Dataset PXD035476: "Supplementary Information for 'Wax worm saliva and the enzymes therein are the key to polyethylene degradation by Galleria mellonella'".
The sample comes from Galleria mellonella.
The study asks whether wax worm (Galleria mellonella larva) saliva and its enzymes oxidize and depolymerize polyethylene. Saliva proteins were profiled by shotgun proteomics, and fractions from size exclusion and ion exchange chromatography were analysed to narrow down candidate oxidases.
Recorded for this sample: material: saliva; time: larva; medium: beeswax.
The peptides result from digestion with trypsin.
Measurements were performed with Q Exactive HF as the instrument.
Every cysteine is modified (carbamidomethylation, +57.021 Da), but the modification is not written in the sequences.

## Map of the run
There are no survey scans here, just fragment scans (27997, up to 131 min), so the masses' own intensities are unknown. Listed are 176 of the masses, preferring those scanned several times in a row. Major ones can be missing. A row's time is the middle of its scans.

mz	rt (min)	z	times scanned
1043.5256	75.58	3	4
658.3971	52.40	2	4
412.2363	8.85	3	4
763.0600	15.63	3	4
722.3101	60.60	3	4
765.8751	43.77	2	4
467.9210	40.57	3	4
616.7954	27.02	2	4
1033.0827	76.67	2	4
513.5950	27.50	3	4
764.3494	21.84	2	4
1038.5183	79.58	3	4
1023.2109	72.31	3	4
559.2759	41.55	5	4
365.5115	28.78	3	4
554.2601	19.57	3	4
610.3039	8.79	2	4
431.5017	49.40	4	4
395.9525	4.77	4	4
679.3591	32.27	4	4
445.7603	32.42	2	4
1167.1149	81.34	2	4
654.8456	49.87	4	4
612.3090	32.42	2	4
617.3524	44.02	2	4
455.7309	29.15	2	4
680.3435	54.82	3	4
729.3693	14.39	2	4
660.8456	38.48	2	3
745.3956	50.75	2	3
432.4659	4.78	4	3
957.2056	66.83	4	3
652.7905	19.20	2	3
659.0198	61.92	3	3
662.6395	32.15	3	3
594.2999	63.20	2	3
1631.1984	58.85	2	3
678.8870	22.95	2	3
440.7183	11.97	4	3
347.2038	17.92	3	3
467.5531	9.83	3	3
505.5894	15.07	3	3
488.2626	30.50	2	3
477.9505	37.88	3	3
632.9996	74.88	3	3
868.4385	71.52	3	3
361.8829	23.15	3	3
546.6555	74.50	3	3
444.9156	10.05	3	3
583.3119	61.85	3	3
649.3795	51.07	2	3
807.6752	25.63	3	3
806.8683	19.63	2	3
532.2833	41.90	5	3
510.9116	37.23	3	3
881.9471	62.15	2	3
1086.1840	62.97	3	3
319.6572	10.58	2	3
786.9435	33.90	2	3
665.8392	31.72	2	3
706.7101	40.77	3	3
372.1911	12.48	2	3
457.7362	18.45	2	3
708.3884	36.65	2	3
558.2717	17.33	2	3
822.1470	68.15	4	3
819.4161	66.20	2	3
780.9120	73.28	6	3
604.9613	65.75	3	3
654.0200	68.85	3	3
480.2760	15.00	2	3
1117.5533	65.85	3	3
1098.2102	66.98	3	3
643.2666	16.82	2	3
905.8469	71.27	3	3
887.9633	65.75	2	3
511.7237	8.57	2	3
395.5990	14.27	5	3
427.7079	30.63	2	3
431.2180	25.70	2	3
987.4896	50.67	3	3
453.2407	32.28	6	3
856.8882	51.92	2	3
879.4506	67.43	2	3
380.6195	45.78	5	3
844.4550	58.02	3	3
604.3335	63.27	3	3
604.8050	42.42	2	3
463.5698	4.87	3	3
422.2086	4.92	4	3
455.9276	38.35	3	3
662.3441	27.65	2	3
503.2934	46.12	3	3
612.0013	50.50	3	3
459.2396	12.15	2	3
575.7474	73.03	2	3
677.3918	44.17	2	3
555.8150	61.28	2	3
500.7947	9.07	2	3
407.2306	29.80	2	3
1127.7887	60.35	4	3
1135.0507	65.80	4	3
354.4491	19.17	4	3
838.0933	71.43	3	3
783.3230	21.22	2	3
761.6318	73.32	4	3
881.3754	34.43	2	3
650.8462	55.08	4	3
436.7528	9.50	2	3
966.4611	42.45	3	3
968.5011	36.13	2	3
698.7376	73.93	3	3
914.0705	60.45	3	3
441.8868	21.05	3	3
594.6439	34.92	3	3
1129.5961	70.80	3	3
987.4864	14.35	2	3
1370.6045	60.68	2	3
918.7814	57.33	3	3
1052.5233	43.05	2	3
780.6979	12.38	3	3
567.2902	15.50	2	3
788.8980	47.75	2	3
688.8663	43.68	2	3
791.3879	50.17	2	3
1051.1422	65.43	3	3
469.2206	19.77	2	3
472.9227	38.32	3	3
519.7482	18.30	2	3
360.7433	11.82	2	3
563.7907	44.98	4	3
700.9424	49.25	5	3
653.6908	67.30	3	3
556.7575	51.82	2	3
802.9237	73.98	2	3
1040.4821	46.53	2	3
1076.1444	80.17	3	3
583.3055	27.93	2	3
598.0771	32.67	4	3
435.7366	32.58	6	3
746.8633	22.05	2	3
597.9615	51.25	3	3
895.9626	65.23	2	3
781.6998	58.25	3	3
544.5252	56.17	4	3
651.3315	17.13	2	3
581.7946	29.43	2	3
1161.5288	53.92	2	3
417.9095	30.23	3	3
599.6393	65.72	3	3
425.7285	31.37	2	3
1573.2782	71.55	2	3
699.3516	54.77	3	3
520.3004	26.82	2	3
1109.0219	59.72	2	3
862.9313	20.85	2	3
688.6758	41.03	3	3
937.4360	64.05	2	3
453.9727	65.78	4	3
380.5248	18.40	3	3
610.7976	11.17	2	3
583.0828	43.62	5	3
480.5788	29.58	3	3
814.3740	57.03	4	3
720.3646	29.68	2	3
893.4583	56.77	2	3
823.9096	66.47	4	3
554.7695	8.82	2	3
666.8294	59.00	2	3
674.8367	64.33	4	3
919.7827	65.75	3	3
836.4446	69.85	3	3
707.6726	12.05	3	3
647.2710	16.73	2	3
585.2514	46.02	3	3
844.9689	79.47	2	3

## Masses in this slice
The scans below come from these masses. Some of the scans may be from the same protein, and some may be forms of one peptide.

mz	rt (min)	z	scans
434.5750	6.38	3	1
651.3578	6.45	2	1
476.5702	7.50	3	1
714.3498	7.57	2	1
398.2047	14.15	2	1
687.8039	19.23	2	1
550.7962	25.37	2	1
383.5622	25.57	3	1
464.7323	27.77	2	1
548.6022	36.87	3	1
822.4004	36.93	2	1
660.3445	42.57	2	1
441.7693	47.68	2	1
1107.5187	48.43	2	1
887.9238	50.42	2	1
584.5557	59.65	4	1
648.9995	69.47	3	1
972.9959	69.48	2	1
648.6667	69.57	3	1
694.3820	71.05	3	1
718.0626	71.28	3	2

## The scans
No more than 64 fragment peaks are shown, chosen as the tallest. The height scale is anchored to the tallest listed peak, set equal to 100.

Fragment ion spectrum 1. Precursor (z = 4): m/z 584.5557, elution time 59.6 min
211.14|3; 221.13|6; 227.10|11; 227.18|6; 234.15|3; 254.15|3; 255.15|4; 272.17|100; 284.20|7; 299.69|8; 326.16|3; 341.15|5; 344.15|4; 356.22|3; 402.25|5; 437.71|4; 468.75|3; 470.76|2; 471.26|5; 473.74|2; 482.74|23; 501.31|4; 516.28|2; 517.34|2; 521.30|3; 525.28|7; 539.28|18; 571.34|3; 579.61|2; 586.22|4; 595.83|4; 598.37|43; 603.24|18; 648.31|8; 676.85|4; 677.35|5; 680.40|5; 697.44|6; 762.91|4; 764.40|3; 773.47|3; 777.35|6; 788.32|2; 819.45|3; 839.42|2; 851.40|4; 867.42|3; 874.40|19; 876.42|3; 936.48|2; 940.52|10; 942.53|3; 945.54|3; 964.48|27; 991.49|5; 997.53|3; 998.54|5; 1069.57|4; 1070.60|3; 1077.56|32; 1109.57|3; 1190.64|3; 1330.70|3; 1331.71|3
First choice: LPTVTHDAELIASLPENFDPR (prob. 0.90)
Source protein: Cathepsin B (LOC113510551, A0A6J1WHG0)
Assigned peaks: 272.17 (y2) | 648.31 (y5) | 777.35 (y6) | 874.40 (y7) | 437.71 (y7^2) | 211.14 (b2) | 764.40 (b7) | 964.48 (b9) | 482.74 (b9^2) | 1077.56 (b10) | 539.28 (b10^2) | 1190.64 (b11) | 595.83 (b11^2) | 255.15 (y2-17) | 473.74 (b9-18^2) | 1330.70 (b13-18) | 284.20 (a3) | 936.48 (a9) | 227.10 (internal PE) | 341.15 (internal PEN) | 603.24 (internal PENFD) | 1331.71 (b13-18 isotope)
Apparently also in the isolation window: LIELGGPPYLVPVVQR/3 at m/z 584.02, with 227.18 (b2) | 356.22 (b3) | 402.25 (y3) | 501.31 (y4) | 598.37 (y5) | 680.40 (b7) | 697.44 (y6) | 940.52 (b9)

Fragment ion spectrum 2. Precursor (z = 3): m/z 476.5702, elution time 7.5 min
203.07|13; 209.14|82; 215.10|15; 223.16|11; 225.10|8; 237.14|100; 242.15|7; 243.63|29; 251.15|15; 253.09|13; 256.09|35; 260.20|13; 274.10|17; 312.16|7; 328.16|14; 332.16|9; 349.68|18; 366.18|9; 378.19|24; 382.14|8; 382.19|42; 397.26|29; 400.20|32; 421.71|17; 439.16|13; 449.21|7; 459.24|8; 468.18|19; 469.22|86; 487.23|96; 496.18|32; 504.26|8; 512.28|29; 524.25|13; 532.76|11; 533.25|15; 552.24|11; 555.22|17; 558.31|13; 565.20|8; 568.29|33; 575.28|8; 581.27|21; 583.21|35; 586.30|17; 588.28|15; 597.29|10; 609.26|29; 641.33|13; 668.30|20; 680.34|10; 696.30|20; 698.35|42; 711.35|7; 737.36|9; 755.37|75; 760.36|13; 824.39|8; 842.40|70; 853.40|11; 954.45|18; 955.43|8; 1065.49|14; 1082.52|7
First choice: HVYSVSGGEDHIK (prob. 0.99)
Source protein: Cathepsin B (LOC113510551, A0A6J1WHG0)
Assigned peaks: 260.20 (y2) | 397.26 (y3) | 512.28 (y4) | 641.33 (y5) | 698.35 (y6) | 349.68 (y6^2) | 755.37 (y7) | 378.19 (y7^2) | 842.40 (y8) | 421.71 (y8^2) | 237.14 (b2) | 400.20 (b3) | 487.23 (b4) | 586.30 (b5) | 312.16 (y5-18^2) | 680.34 (y6-18) | 737.36 (y7-18) | 824.39 (y8-18) | 382.19 (b3-18) | 469.22 (b4-18) | 568.29 (b5-18) | 328.16 (b6-18^2) | 209.14 (a2) | 459.24 (a4) | 223.16 (internal HI-28) | 225.10 (internal DH-28) | 251.15 (internal HI) | 253.09 (internal DH) | 366.18 (internal DHI) | 382.14 (internal EDH) | 439.16 (internal GEDH)

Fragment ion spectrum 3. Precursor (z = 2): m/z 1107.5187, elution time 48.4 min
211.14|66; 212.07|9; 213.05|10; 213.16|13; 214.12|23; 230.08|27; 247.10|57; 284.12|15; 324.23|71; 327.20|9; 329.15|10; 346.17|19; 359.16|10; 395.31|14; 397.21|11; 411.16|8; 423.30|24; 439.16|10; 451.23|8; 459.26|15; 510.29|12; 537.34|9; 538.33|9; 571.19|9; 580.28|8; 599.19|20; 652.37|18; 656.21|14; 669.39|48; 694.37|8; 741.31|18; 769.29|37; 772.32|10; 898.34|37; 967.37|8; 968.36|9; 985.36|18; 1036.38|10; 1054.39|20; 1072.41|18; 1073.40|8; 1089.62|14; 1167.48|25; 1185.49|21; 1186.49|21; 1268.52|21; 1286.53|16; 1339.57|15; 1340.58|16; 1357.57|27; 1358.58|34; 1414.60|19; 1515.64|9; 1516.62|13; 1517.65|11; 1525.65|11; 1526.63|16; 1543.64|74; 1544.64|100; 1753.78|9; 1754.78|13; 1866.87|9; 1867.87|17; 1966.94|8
First choice: GEDHCGIESSITAGEPLLVNN isolated at M+2 (prob. 0.99)
Source protein: Cathepsin B (LOC113510551, A0A6J1WHG0)
Assigned peaks: 247.10 (y2) | 346.17 (y3) | 459.26 (y4) | 669.39 (y6) | 439.16 (b4) | 599.19 (b5) | 656.21 (b6) | 769.29 (b7) | 898.34 (b8) | 985.36 (b9) | 1072.41 (b10) | 1185.49 (b11) | 1286.53 (b12) | 1357.57 (b13) | 1414.60 (b14) | 1543.64 (b15) | 772.32 (b15^2) | 1753.78 (b17) | 1866.87 (b18) | 230.08 (y2-17) | 329.15 (y3-17) | 652.37 (y6-17) | 967.37 (b9-18) | 1054.39 (b10-18) | 1167.48 (b11-18) | 1268.52 (b12-18) | 1339.57 (b13-18) | 1525.65 (b15-18) | 411.16 (a4) | 571.19 (a5) | 741.31 (a7) | 1515.64 (a15) | 211.14 (internal PL) | 213.16 (internal LV) | 214.12 (internal VN) | 284.12 (internal GEP) | 324.23 (internal PLL) | 327.20 (internal LVN) | 359.16 (internal TAGE) | 397.21 (internal GEPL) | 423.30 (internal PLLV) | 537.34 (internal PLLVN) | 1186.49 (b11 isotope) | 1340.58 (b13-18 isotope) | 1358.58 (b13 isotope) | 1544.64 (b15 isotope) | 1754.78 (b17 isotope) | 1867.87 (b18 isotope)

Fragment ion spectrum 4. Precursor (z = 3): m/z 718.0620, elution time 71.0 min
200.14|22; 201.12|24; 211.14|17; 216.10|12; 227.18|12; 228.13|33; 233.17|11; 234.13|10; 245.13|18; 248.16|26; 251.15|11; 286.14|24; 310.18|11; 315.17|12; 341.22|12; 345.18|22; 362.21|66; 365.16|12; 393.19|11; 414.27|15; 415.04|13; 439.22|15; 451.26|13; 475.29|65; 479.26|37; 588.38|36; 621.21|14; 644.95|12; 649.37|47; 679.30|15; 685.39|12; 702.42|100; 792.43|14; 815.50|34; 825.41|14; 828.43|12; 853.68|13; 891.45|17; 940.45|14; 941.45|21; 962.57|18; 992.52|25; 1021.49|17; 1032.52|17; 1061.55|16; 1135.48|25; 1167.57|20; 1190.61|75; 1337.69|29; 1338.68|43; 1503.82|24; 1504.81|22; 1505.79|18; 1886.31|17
First choice: AVDILHPLSDEFINLINTK (prob. 0.99)
Source protein: Cathepsin B (LOC113510551, A0A6J1WHG0)
Assigned peaks: 248.16 (y2) | 362.21 (y3) | 475.29 (y4) | 588.38 (y5) | 702.42 (y6) | 815.50 (y7) | 962.57 (y8) | 1503.82 (y13) | 286.14 (b3) | 649.37 (b6) | 1061.55 (b10) | 1190.61 (b11) | 1337.69 (b12) | 345.18 (y3-17) | 685.39 (y6-17) | 200.14 (internal IN-28) | 201.12 (internal LS) | 211.14 (internal PL) | 216.10 (internal NT) | 227.18 (internal IL) | 228.13 (internal IN) | 251.15 (internal LH) | 479.26 (internal DILH) | 1338.68 (b12 isotope)

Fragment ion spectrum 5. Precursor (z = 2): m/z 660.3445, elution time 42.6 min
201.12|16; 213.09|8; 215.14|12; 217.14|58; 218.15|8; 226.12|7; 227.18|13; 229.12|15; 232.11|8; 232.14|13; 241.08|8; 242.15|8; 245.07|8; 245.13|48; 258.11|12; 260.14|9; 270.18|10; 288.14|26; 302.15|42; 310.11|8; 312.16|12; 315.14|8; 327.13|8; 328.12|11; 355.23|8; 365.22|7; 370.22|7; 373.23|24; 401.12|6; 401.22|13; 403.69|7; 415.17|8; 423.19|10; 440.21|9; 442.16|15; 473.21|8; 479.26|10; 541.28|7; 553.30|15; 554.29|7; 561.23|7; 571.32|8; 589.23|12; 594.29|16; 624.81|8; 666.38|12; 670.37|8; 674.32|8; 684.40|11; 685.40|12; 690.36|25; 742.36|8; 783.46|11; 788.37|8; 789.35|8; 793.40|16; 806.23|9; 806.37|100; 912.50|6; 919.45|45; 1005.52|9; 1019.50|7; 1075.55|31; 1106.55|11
First choice: LMGVLPDDNFAK (prob. 0.90)
Source protein: Cathepsin B (LOC113510551, A0A6J1WHG0)
Assigned peaks: 218.15 (y2) | 365.22 (y3) | 479.26 (y4) | 594.29 (y5) | 806.37 (y7) | 403.69 (y7^2) | 919.45 (y8) | 1075.55 (y10) | 245.13 (b2) | 302.15 (b3) | 401.22 (b4) | 201.12 (y2-17) | 788.37 (y7-18) | 789.35 (y7-17) | 217.14 (a2) | 373.23 (a4) | 213.09 (internal PD) | 270.18 (internal GVL) | 288.14 (internal MGV) | 328.12 (internal PDD) | 442.16 (internal PDDN) | 589.23 (internal PDDNF)

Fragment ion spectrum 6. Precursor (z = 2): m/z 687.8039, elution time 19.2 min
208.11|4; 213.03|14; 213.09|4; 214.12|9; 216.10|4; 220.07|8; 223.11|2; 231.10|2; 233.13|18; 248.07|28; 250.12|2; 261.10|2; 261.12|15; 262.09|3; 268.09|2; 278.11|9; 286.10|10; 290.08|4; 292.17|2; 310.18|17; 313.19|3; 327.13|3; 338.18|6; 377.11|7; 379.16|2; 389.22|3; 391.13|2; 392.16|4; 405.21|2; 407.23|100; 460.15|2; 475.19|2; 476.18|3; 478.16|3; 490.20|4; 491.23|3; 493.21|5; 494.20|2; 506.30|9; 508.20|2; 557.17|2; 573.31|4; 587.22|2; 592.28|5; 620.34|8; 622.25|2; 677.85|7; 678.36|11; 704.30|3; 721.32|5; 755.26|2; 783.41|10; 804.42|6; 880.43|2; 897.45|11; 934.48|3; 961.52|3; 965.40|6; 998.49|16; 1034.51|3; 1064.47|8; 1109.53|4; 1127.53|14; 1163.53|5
First choice: SCETNYNVPYK (prob. 0.99)
Source protein: Cathepsin B (LOC113510551, A0A6J1WHG0)
Assigned peaks: 310.18 (y2) | 407.23 (y3) | 506.30 (y4) | 620.34 (y5) | 783.41 (y6) | 897.45 (y7) | 998.49 (y8) | 1127.53 (y9) | 248.07 (b2) | 377.11 (b3) | 478.16 (b4) | 755.26 (b6) | 292.17 (y2-18) | 389.22 (y3-18) | 880.43 (y7-17) | 491.23 (y8-17^2) | 1109.53 (y9-18) | 460.15 (b4-18) | 220.07 (a2) | 213.09 (internal ET-18) | 214.12 (internal NV) | 216.10 (internal TN) | 231.10 (internal ET) | 233.13 (internal PY-28) | 250.12 (internal NY-28) | 261.12 (internal PY) | 262.09 (internal CE-28) | 278.11 (internal NY) | 290.08 (internal CE) | 379.16 (internal TNY) | 391.13 (internal CET) | 392.16 (internal NYN) | 493.21 (internal TNYN) | 508.20 (internal ETNY)

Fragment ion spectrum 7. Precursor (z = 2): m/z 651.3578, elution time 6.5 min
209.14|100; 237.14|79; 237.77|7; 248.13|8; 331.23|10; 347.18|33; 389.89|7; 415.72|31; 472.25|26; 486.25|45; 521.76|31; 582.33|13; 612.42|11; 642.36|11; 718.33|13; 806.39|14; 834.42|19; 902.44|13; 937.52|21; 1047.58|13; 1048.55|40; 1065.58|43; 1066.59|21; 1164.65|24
First choice: HVQGNALGGHAIK (prob. 0.99)
Source protein: Cathepsin B (LOC113510551, A0A6J1WHG0)
Assigned peaks: 331.23 (y3) | 582.33 (y6) | 937.52 (y10) | 1065.58 (y11) | 1164.65 (y12) | 237.14 (b2) | 834.42 (b9) | 486.25 (b10^2) | 521.76 (b11^2) | 1048.55 (y11-17) | 347.18 (b3-18) | 209.14 (a2) | 642.36 (precursor-18^2)

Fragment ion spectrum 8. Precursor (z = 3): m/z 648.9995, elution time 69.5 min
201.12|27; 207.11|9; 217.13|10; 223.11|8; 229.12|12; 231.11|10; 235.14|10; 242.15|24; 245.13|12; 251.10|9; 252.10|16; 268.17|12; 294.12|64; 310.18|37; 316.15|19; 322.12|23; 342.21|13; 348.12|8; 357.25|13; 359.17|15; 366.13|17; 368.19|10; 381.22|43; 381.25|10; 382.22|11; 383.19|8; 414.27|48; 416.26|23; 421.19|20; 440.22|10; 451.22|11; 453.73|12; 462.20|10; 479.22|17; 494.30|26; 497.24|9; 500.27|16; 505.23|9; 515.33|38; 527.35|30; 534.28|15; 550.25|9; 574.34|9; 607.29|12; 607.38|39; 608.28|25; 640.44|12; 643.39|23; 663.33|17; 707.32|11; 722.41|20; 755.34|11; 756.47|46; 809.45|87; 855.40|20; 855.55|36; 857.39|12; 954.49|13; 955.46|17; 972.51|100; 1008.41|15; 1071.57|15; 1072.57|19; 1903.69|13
First choice: NGPVEGAFTVYSDLLAYK isolated at M+1 (prob. 0.99)
Source protein: Cathepsin B (LOC113510551, A0A6J1WHG0)
Assigned peaks: 310.18 (y2) | 381.22 (y3) | 494.30 (y4) | 607.38 (y5) | 722.41 (y6) | 809.45 (y7) | 972.51 (y8) | 1071.57 (y9) | 368.19 (b4) | 497.24 (b5) | 954.49 (y8-18) | 252.10 (b3-17) | 479.22 (b5-18) | 607.29 (b7-18) | 608.28 (b7-17) | 755.34 (b8-17) | 855.40 (b9-18) | 955.46 (b10-17) | 316.15 (internal SDL) | 348.12 (internal YSD-18) | 366.13 (internal YSD) | 383.19 (internal GPVE) | 451.22 (internal TVYS) | 1072.57 (y9 isotope)

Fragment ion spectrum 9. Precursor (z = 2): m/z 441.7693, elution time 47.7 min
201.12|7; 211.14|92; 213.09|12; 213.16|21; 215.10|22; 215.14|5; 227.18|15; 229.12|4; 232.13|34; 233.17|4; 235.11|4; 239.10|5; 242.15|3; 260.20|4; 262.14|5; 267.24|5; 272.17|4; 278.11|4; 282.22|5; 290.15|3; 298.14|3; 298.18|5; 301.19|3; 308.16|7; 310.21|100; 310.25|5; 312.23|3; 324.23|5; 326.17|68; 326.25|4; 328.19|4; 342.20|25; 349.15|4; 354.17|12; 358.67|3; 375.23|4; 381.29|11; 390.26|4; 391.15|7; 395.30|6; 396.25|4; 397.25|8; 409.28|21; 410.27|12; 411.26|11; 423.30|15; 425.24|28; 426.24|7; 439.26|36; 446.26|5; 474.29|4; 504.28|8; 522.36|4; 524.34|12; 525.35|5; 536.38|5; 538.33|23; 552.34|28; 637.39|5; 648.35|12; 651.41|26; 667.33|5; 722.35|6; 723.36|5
First choice: ILDPLVVN (prob. 0.95)
Source protein: Adenylate kinase isoenzyme 1 (LOC113509544, A0ABM3N392)
Assigned peaks: 232.13 (y2) | 227.18 (b2) | 342.20 (b3) | 439.26 (b4) | 552.34 (b5) | 651.41 (b6) | 215.10 (y2-17) | 524.34 (a5) | 310.21 (internal PLV) | 312.23 (internal LVV) | 326.17 (internal LDP) | 409.28 (internal PLVV) | 425.24 (internal DPLV)

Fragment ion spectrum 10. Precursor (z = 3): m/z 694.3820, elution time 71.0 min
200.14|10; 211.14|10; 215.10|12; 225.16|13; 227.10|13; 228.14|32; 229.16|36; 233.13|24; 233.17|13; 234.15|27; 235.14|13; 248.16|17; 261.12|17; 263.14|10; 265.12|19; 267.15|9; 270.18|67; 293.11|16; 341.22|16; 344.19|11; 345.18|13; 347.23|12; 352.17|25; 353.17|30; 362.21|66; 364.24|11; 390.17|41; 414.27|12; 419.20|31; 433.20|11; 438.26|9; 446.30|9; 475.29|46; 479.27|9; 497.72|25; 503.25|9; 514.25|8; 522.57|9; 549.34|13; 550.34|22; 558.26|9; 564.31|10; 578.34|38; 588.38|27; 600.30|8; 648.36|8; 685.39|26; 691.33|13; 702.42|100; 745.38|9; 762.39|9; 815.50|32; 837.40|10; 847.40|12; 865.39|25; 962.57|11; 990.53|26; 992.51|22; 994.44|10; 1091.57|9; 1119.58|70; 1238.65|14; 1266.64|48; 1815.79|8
Relative to scan 4, the neutral mass is about 71.04 Da lighter. Recurring here: scan 4's y2, y3, y4, y5, y6, y7 and y8. Shifted by that mass: scan 4's b3 to 215.10 (b2 here), b6 to 578.34 (b5 here), b10 to 990.53 (b9 here), b11 to 1119.58 (b10 here), b12 to 1266.64 (b11 here).
First choice: VDILHPLSDEFINLINTK (prob. 0.99)
Source protein: Cathepsin B (LOC113510551, A0A6J1WHG0)
Assigned peaks: 248.16 (y2) | 362.21 (y3) | 475.29 (y4) | 588.38 (y5) | 702.42 (y6) | 815.50 (y7) | 962.57 (y8) | 215.10 (b2) | 578.34 (b5) | 438.26 (b8^2) | 990.53 (b9) | 1119.58 (b10) | 1266.64 (b11) | 344.19 (y3-18) | 345.18 (y3-17) | 685.39 (y6-17) | 550.34 (a5) | 1091.57 (a10) | 1238.65 (a11) | 200.14 (internal IN-28) | 211.14 (internal PL) | 228.14 (internal IN) | 341.22 (internal INL) | 364.24 (internal ILH) | 479.27 (internal DILH)

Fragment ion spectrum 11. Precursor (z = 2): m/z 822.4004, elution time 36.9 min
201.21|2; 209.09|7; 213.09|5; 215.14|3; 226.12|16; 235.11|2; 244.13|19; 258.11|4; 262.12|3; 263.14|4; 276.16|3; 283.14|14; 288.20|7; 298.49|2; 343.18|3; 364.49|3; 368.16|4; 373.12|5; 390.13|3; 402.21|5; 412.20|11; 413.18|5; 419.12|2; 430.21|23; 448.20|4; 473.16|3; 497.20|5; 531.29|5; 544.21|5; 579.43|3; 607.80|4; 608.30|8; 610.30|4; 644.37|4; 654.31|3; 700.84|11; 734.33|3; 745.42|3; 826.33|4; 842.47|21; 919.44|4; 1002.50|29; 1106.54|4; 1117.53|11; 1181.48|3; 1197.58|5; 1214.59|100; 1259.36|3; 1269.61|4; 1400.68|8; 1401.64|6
First choice: DKWPDCPTLNEIR (prob. 0.99)
Source protein: Cathepsin B (LOC113510551, A0A6J1WHG0)
Assigned peaks: 288.20 (y2) | 531.29 (y4) | 644.37 (y5) | 745.42 (y6) | 842.47 (y7) | 1002.50 (y8) | 1117.53 (y9) | 1214.59 (y10) | 607.80 (y10^2) | 1400.68 (y11) | 700.84 (y11^2) | 244.13 (b2) | 430.21 (b3) | 1197.58 (y10-17) | 226.12 (b2-18) | 412.20 (b3-18) | 413.18 (b3-17) | 402.21 (a3) | 213.09 (internal PD) | 215.14 (internal TL) | 373.12 (internal PDC)

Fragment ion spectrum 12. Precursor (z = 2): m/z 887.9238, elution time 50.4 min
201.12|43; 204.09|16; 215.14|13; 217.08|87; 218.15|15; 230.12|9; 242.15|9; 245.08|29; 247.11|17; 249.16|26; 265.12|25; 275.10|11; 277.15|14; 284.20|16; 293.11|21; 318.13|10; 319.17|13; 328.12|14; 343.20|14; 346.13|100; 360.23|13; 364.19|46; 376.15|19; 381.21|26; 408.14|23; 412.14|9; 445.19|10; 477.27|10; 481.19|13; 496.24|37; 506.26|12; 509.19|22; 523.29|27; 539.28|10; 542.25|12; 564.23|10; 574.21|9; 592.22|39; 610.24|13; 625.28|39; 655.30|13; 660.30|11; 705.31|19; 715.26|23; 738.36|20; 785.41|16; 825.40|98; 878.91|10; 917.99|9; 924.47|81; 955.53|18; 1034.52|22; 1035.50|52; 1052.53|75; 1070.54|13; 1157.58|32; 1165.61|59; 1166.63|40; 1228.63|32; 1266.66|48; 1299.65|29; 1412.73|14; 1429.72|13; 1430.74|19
First choice: TDEYTIQVSLEDYAK (prob. 0.99)
Source protein: Alpha-crystallin (alpha-crys/SHSP, Q961Y1)
Assigned peaks: 218.15 (y2) | 381.21 (y3) | 496.24 (y4) | 625.28 (y5) | 738.36 (y6) | 825.40 (y7) | 924.47 (y8) | 1052.53 (y9) | 1165.61 (y10) | 1266.66 (y11) | 1429.72 (y12) | 217.08 (b2) | 346.13 (b3) | 509.19 (b4) | 610.24 (b5) | 201.12 (y2-17) | 364.19 (y3-17) | 1034.52 (y9-18) | 1035.50 (y9-17) | 328.12 (b3-18) | 592.22 (b5-18) | 705.31 (b6-18) | 318.13 (a3) | 481.19 (a4) | 878.91 (precursor-18^2) | 215.14 (internal TI) | 242.15 (internal IQ) | 245.08 (internal DE) | 247.11 (internal YT-18) | 265.12 (internal YT) | 275.10 (internal EY-18) | 293.11 (internal EY) | 343.20 (internal TIQ) | 408.14 (internal DEY) | 506.26 (internal YTIQ)

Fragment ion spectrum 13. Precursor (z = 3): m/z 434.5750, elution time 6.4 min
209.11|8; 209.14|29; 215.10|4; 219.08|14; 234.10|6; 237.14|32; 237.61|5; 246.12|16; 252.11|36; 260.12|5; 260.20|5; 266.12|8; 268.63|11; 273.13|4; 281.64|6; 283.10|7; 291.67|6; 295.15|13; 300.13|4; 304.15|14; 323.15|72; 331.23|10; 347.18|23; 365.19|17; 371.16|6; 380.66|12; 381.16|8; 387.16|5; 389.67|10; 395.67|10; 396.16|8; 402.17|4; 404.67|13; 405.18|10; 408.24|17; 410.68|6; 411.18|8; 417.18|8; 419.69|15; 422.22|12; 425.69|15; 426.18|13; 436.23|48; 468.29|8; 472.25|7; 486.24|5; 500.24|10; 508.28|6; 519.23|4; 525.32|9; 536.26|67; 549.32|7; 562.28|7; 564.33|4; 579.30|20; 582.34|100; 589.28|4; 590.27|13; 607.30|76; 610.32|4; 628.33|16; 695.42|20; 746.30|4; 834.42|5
The same neutral mass as scan 7, at another charge and at about the same time. Recurring here: that scan's b2, b9, b10^2, y3 and y6.
First choice: HVQGNALGGHAIK (prob. 0.99)
Source protein: Cathepsin B (LOC113510551, A0A6J1WHG0)
Assigned peaks: 260.20 (y2) | 331.23 (y3) | 468.29 (y4) | 525.32 (y5) | 582.34 (y6) | 291.67 (y6^2) | 695.42 (y7) | 237.14 (b2) | 365.19 (b3) | 422.22 (b4) | 536.26 (b5) | 268.63 (b5^2) | 607.30 (b6) | 304.15 (b6^2) | 834.42 (b9) | 486.24 (b10^2) | 347.18 (b3-18) | 405.18 (b4-17) | 519.23 (b5-17) | 260.12 (b5-17^2) | 589.28 (b6-18) | 590.27 (b6-17) | 209.14 (a2) | 579.30 (a6) | 209.11 (internal HA) | 252.11 (internal GGH) | 266.12 (internal GHA) | 300.13 (internal QGN) | 323.15 (internal GGHA)

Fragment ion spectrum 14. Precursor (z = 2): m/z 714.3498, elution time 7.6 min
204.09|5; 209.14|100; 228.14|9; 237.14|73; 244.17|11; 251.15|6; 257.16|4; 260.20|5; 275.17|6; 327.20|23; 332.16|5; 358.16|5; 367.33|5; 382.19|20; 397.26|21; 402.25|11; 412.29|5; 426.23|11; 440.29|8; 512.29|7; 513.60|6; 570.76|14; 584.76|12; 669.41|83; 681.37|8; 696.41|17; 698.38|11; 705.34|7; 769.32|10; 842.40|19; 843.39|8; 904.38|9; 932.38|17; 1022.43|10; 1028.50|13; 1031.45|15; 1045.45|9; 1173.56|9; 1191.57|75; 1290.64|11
The same neutral mass as scan 2, in a different charge state and at about the same time. Recurring here: scan 2's b2, y2, y3, y4 and y8.
First choice: HVYSVSGGEDHIK (prob. 0.99)
Source protein: Cathepsin B (LOC113510551, A0A6J1WHG0)
Assigned peaks: 260.20 (y2) | 397.26 (y3) | 512.29 (y4) | 842.40 (y8) | 1028.50 (y10) | 1191.57 (y11) | 1290.64 (y12) | 237.14 (b2) | 1031.45 (b10) | 584.76 (b11^2) | 1173.56 (y11-18) | 382.19 (b3-18) | 209.14 (a2) | 705.34 (precursor-18^2) | 251.15 (internal HI)

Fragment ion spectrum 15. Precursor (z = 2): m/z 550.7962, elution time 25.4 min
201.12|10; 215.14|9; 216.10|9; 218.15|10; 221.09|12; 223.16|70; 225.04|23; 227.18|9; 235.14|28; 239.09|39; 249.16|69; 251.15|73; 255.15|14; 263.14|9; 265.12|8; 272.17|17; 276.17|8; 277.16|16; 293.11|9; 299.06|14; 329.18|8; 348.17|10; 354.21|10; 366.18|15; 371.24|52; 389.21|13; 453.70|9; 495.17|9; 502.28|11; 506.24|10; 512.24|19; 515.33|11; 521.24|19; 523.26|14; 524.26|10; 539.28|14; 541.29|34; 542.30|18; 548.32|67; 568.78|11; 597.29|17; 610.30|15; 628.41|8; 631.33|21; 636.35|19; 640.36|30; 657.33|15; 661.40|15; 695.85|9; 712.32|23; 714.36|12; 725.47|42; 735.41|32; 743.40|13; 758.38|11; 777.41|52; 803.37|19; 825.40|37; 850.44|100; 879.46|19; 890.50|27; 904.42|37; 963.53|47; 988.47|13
First choice: HLDVISFNR (prob. 0.85)
Source protein: Beta-glucuronidase (LOC128201176, A0ABM3MPF5)
Assigned peaks: 523.26 (y4) | 636.35 (y5) | 735.41 (y6) | 850.44 (y7) | 963.53 (y8) | 251.15 (b2) | 366.18 (b3) | 506.24 (y4-17) | 348.17 (b3-18) | 223.16 (a2)
Apparently also in the isolation window: VYEGAGWLHVGAHTR/3 at m/z 551.62, with 263.14 (b2) | 276.17 (y2) | 541.29 (y5) | 640.36 (y6) | 777.41 (y7) | 890.50 (y8)

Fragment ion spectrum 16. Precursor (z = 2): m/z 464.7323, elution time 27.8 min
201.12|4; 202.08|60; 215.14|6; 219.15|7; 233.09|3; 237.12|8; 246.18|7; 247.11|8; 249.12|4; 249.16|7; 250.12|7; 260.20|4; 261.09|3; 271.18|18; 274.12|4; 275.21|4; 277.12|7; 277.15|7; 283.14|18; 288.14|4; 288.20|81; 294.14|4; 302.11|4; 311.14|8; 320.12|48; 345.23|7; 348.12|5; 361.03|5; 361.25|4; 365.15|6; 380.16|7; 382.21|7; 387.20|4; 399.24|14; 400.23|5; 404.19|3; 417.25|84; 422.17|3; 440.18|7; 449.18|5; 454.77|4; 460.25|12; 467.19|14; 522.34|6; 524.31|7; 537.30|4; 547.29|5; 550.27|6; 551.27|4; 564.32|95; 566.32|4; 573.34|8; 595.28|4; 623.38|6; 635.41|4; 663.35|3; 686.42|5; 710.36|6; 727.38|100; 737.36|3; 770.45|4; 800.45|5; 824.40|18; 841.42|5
First choice: SNYFELR (prob. 0.99)
Source protein: Alpha-crystallin (alpha-crys/SHSP, Q961Y1)
Assigned peaks: 288.20 (y2) | 417.25 (y3) | 564.32 (y4) | 727.38 (y5) | 841.42 (y6) | 202.08 (b2) | 365.15 (b3) | 271.18 (y2-17) | 399.24 (y3-18) | 547.29 (y4-17) | 710.36 (y5-17) | 824.40 (y6-17) | 348.12 (b3-17) | 249.12 (internal FE-28) | 277.12 (internal FE) | 283.14 (internal YF-28) | 311.14 (internal YF) | 422.17 (internal YFE-18) | 440.18 (internal YFE)
Apparently also in the isolation window: ENLLDVAR/2 at m/z 465.26, with 345.23 (y3) | 460.25 (y4) | 573.34 (y5) | 686.42 (y6)

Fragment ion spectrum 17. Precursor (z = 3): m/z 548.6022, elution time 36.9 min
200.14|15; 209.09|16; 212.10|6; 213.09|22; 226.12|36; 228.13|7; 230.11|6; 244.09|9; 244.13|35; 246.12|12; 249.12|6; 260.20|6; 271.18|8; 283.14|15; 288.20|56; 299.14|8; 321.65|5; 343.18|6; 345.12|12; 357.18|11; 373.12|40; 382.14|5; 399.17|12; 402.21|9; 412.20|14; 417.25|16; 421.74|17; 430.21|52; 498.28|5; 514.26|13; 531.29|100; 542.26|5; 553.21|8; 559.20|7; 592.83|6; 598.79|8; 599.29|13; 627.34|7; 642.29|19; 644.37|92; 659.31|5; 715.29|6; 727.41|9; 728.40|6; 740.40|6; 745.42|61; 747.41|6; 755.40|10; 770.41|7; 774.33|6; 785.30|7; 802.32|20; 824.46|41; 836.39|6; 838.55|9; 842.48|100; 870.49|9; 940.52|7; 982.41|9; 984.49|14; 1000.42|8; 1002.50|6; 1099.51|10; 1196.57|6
Same neutral mass as scan 11, at another charge and at about the same time. Shared peaks include scan 11's b2, b3, y2, y4, y5, y6, y7 and y8.
First choice: DKWPDCPTLNEIR (prob. 0.99)
Source protein: Cathepsin B (LOC113510551, A0A6J1WHG0)
Assigned peaks: 288.20 (y2) | 417.25 (y3) | 531.29 (y4) | 644.37 (y5) | 745.42 (y6) | 842.48 (y7) | 421.74 (y7^2) | 1002.50 (y8) | 244.13 (b2) | 430.21 (b3) | 642.29 (b5) | 321.65 (b5^2) | 802.32 (b6) | 1000.42 (b8) | 271.18 (y2-17) | 514.26 (y4-17) | 727.41 (y6-18) | 824.46 (y7-18) | 984.49 (y8-18) | 1099.51 (y9-18) | 1196.57 (y10-18) | 598.79 (y10-18^2) | 226.12 (b2-18) | 412.20 (b3-18) | 785.30 (b6-17) | 982.41 (b8-18) | 402.21 (a3) | 774.33 (a6) | 200.14 (internal LN-28) | 213.09 (internal PD) | 228.13 (internal LN) | 244.09 (internal NE) | 357.18 (internal LNE) | 373.12 (internal PDC) | 399.17 (internal WPD) | 559.20 (internal WPDC)

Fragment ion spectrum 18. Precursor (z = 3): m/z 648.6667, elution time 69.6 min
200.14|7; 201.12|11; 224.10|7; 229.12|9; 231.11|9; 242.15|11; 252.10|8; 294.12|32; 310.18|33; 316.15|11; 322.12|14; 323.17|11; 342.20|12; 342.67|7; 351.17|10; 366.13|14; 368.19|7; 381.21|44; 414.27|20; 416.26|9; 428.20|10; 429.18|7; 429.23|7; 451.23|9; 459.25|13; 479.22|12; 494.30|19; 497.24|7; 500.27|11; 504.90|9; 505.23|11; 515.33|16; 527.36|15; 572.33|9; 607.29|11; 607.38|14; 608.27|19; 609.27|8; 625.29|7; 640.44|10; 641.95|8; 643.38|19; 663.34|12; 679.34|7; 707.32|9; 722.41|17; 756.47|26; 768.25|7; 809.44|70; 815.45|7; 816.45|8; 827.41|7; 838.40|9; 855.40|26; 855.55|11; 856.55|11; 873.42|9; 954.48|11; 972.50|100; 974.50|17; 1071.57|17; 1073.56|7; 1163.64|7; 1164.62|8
First choice: NGPVEGAFTVYSDLLAYK (prob. 0.99)
Source protein: Cathepsin B (LOC113510551, A0A6J1WHG0)
Assigned peaks: 310.18 (y2) | 381.21 (y3) | 494.30 (y4) | 607.38 (y5) | 722.41 (y6) | 809.44 (y7) | 972.50 (y8) | 1071.57 (y9) | 368.19 (b4) | 497.24 (b5) | 625.29 (b7) | 873.42 (b9) | 252.10 (b3-17) | 351.17 (b4-17) | 607.29 (b7-18) | 608.27 (b7-17) | 855.40 (b9-18) | 201.12 (internal TV) | 229.12 (internal VE) | 316.15 (internal SDL) | 342.20 (internal DLL) | 366.13 (internal YSD)

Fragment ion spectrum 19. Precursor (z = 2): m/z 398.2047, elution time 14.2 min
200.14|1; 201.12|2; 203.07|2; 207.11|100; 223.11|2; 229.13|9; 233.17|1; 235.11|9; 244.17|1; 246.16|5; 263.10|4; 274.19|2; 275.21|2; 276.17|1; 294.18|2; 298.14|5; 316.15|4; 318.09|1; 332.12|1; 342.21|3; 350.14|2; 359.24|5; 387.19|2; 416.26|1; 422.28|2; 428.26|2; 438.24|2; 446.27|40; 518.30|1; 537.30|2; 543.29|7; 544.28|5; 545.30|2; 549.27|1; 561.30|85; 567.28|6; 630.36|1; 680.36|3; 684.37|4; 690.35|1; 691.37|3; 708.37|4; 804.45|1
First choice: SFDSLAR (prob. 0.99)
Source protein: Alpha-crystallin (alpha-crys/SHSP, Q961Y1)
Assigned peaks: 246.16 (y2) | 359.24 (y3) | 446.27 (y4) | 561.30 (y5) | 708.37 (y6) | 235.11 (b2) | 350.14 (b3) | 229.13 (y2-17) | 342.21 (y3-17) | 428.26 (y4-18) | 543.29 (y5-18) | 690.35 (y6-18) | 332.12 (b3-18) | 207.11 (a2) | 201.12 (internal SL) | 203.07 (internal DS) | 263.10 (internal FD) | 298.14 (internal DSL-18) | 316.15 (internal DSL) | 387.19 (internal DSLA)

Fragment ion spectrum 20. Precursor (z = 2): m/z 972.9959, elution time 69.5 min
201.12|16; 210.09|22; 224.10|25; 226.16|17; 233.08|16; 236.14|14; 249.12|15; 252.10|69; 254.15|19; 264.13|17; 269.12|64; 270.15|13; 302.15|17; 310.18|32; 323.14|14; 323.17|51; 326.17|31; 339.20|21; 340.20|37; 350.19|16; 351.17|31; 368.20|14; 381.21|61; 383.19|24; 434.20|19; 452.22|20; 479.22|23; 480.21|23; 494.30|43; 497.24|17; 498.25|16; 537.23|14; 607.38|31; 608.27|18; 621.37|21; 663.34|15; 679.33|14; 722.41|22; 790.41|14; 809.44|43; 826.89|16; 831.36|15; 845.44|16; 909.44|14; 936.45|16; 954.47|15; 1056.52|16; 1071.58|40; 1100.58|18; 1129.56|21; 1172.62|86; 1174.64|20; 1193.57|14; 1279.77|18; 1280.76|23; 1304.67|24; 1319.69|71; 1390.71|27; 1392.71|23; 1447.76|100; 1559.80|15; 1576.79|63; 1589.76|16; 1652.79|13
First choice: NGPVEGAFTVYSDLLAYK isolated at M+1 (prob. 0.99)
Source protein: Cathepsin B (LOC113510551, A0A6J1WHG0)
Assigned peaks: 310.18 (y2) | 381.21 (y3) | 494.30 (y4) | 607.38 (y5) | 722.41 (y6) | 809.44 (y7) | 1071.58 (y9) | 1172.62 (y10) | 1319.69 (y11) | 1390.71 (y12) | 1447.76 (y13) | 1576.79 (y14) | 269.12 (b3) | 368.20 (b4) | 497.24 (b5) | 252.10 (b3-17) | 350.19 (b4-18) | 351.17 (b4-17) | 479.22 (b5-18) | 480.21 (b5-17) | 537.23 (b6-17) | 608.27 (b7-17) | 954.47 (b10-18) | 340.20 (a4) | 201.12 (internal TV) | 249.12 (internal FT) | 254.15 (internal GPV) | 326.17 (internal PVE) | 383.19 (internal GPVE)

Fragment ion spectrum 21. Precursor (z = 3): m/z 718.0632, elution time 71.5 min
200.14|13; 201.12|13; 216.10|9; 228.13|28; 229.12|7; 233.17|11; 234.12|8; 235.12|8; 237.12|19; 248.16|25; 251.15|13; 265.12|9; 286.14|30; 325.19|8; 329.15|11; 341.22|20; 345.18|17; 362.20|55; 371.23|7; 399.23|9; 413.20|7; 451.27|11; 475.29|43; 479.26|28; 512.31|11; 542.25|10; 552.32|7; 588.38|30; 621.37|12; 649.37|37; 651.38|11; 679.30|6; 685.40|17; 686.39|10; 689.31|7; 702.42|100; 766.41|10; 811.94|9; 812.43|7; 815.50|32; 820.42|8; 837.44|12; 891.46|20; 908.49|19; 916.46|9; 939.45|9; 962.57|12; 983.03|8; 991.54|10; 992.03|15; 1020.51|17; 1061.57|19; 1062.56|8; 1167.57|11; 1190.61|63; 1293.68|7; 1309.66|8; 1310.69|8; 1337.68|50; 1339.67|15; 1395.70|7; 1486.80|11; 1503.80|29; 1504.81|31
Same precursor as scan 4. The peaks in common include that scan's y2, y3, y4, y5, y6, y7, y8 and y13.
First choice: AVDILHPLSDEFINLINTK (prob. 0.99)
Source protein: Cathepsin B (LOC113510551, A0A6J1WHG0)
Assigned peaks: 248.16 (y2) | 362.20 (y3) | 475.29 (y4) | 588.38 (y5) | 702.42 (y6) | 815.50 (y7) | 962.57 (y8) | 1293.68 (y11) | 1503.80 (y13) | 991.54 (y17^2) | 286.14 (b3) | 399.23 (b4) | 512.31 (b5) | 649.37 (b6) | 325.19 (b6^2) | 1061.57 (b10) | 1190.61 (b11) | 1337.68 (b12) | 345.18 (y3-17) | 685.40 (y6-17) | 811.94 (y14-18^2) | 812.43 (y14-17^2) | 983.03 (y17-17^2) | 371.23 (a4) | 621.37 (a6) | 200.14 (internal IN-28) | 201.12 (internal LS) | 216.10 (internal NT) | 228.13 (internal IN) | 229.12 (internal DI) | 235.12 (internal HP) | 251.15 (internal LH) | 341.22 (internal INL) | 413.20 (internal PLSD) | 479.26 (internal DILH) | 542.25 (internal PLSDE) | 992.03 (y17^2 isotope) | 1504.81 (y13 isotope)

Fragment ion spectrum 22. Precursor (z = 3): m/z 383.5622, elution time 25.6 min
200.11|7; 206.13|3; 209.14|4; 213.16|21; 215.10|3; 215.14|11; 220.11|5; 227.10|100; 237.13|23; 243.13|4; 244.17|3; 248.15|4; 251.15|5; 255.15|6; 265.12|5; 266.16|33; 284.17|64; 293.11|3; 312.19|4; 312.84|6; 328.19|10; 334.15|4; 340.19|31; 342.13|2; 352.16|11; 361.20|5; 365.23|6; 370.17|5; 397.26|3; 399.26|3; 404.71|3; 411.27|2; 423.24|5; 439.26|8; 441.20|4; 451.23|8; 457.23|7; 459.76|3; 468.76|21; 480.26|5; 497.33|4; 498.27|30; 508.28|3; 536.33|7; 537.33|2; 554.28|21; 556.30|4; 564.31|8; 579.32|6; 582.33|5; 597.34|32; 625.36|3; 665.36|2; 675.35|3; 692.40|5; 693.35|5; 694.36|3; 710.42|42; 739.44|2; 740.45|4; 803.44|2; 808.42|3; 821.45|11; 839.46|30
First choice: VLPEIVDVHK (prob. 0.99)
Source protein: Alpha-crystallin (alpha-crys/SHSP, Q961Y1)
Assigned peaks: 284.17 (y2) | 498.27 (y4) | 597.34 (y5) | 710.42 (y6) | 839.46 (y7) | 468.76 (y8^2) | 312.84 (y8^3) | 213.16 (b2) | 266.16 (y2-18) | 365.23 (y3-18) | 480.26 (y4-18) | 579.32 (y5-18) | 821.45 (y7-18) | 459.76 (y8-18^2) | 328.19 (internal IVD) | 340.19 (internal LPE) | 352.16 (internal DVH) | 451.23 (internal VDVH) | 457.23 (internal EIVD) | 554.28 (internal PEIVD)

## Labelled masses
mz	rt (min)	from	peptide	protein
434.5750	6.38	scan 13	HVQGNALGGHAIK	Cathepsin B (A0A6J1WHG0)
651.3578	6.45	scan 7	HVQGNALGGHAIK	Cathepsin B (A0A6J1WHG0)
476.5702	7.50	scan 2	HVYSVSGGEDHIK	Cathepsin B (A0A6J1WHG0)
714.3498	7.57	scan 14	HVYSVSGGEDHIK	Cathepsin B (A0A6J1WHG0)
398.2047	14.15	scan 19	SFDSLAR	alpha-crys/SHSP
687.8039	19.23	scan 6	SCETNYNVPYK	Cathepsin B (A0A6J1WHG0)
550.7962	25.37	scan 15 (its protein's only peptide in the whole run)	HLDVISFNR	Beta-glucuronidase (A0ABM3MPF5) (rests on one peptide)
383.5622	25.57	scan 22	VLPEIVDVHK	alpha-crys/SHSP
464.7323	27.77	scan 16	SNYFELR	alpha-crys/SHSP
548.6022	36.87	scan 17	DKWPDCPTLNEIR	Cathepsin B (A0A6J1WHG0)
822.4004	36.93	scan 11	DKWPDCPTLNEIR	Cathepsin B (A0A6J1WHG0)
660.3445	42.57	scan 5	LMGVLPDDNFAK	Cathepsin B (A0A6J1WHG0)
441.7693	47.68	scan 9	ILDPLVVN	Adenylate kinase isoenzyme 1 (A0ABM3N392)
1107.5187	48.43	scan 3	GEDHCGIESSITAGEPLLVNN isolated at M+2	Cathepsin B (A0A6J1WHG0)
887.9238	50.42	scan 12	TDEYTIQVSLEDYAK	alpha-crys/SHSP
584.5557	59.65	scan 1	LPTVTHDAELIASLPENFDPR	Cathepsin B (A0A6J1WHG0)
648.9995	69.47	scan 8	NGPVEGAFTVYSDLLAYK isolated at M+1	Cathepsin B (A0A6J1WHG0)
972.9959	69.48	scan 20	NGPVEGAFTVYSDLLAYK isolated at M+1	Cathepsin B (A0A6J1WHG0)
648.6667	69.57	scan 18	NGPVEGAFTVYSDLLAYK	Cathepsin B (A0A6J1WHG0)
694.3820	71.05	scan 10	VDILHPLSDEFINLINTK	Cathepsin B (A0A6J1WHG0)
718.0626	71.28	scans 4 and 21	AVDILHPLSDEFINLINTK	Cathepsin B (A0A6J1WHG0)

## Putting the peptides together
- Scans 1, 2, 3, 4, 5, 6, 7, 8, 10, 11, 13, 14, 17, 18, 20 and 21: 10 peptides of Cathepsin B (LOC113510551, A0A6J1WHG0). These scans cover residues 20-38, 60-105, 214-224, 232-244, 250-267, 273-285 and 319-339 of its 339 residues.
- Scans 12, 16, 19 and 22: 4 peptides of Alpha-crystallin (alpha-crys/SHSP, Q961Y1). These scans cover residues 42-48, 75-89 and 113-129 of its 239 residues.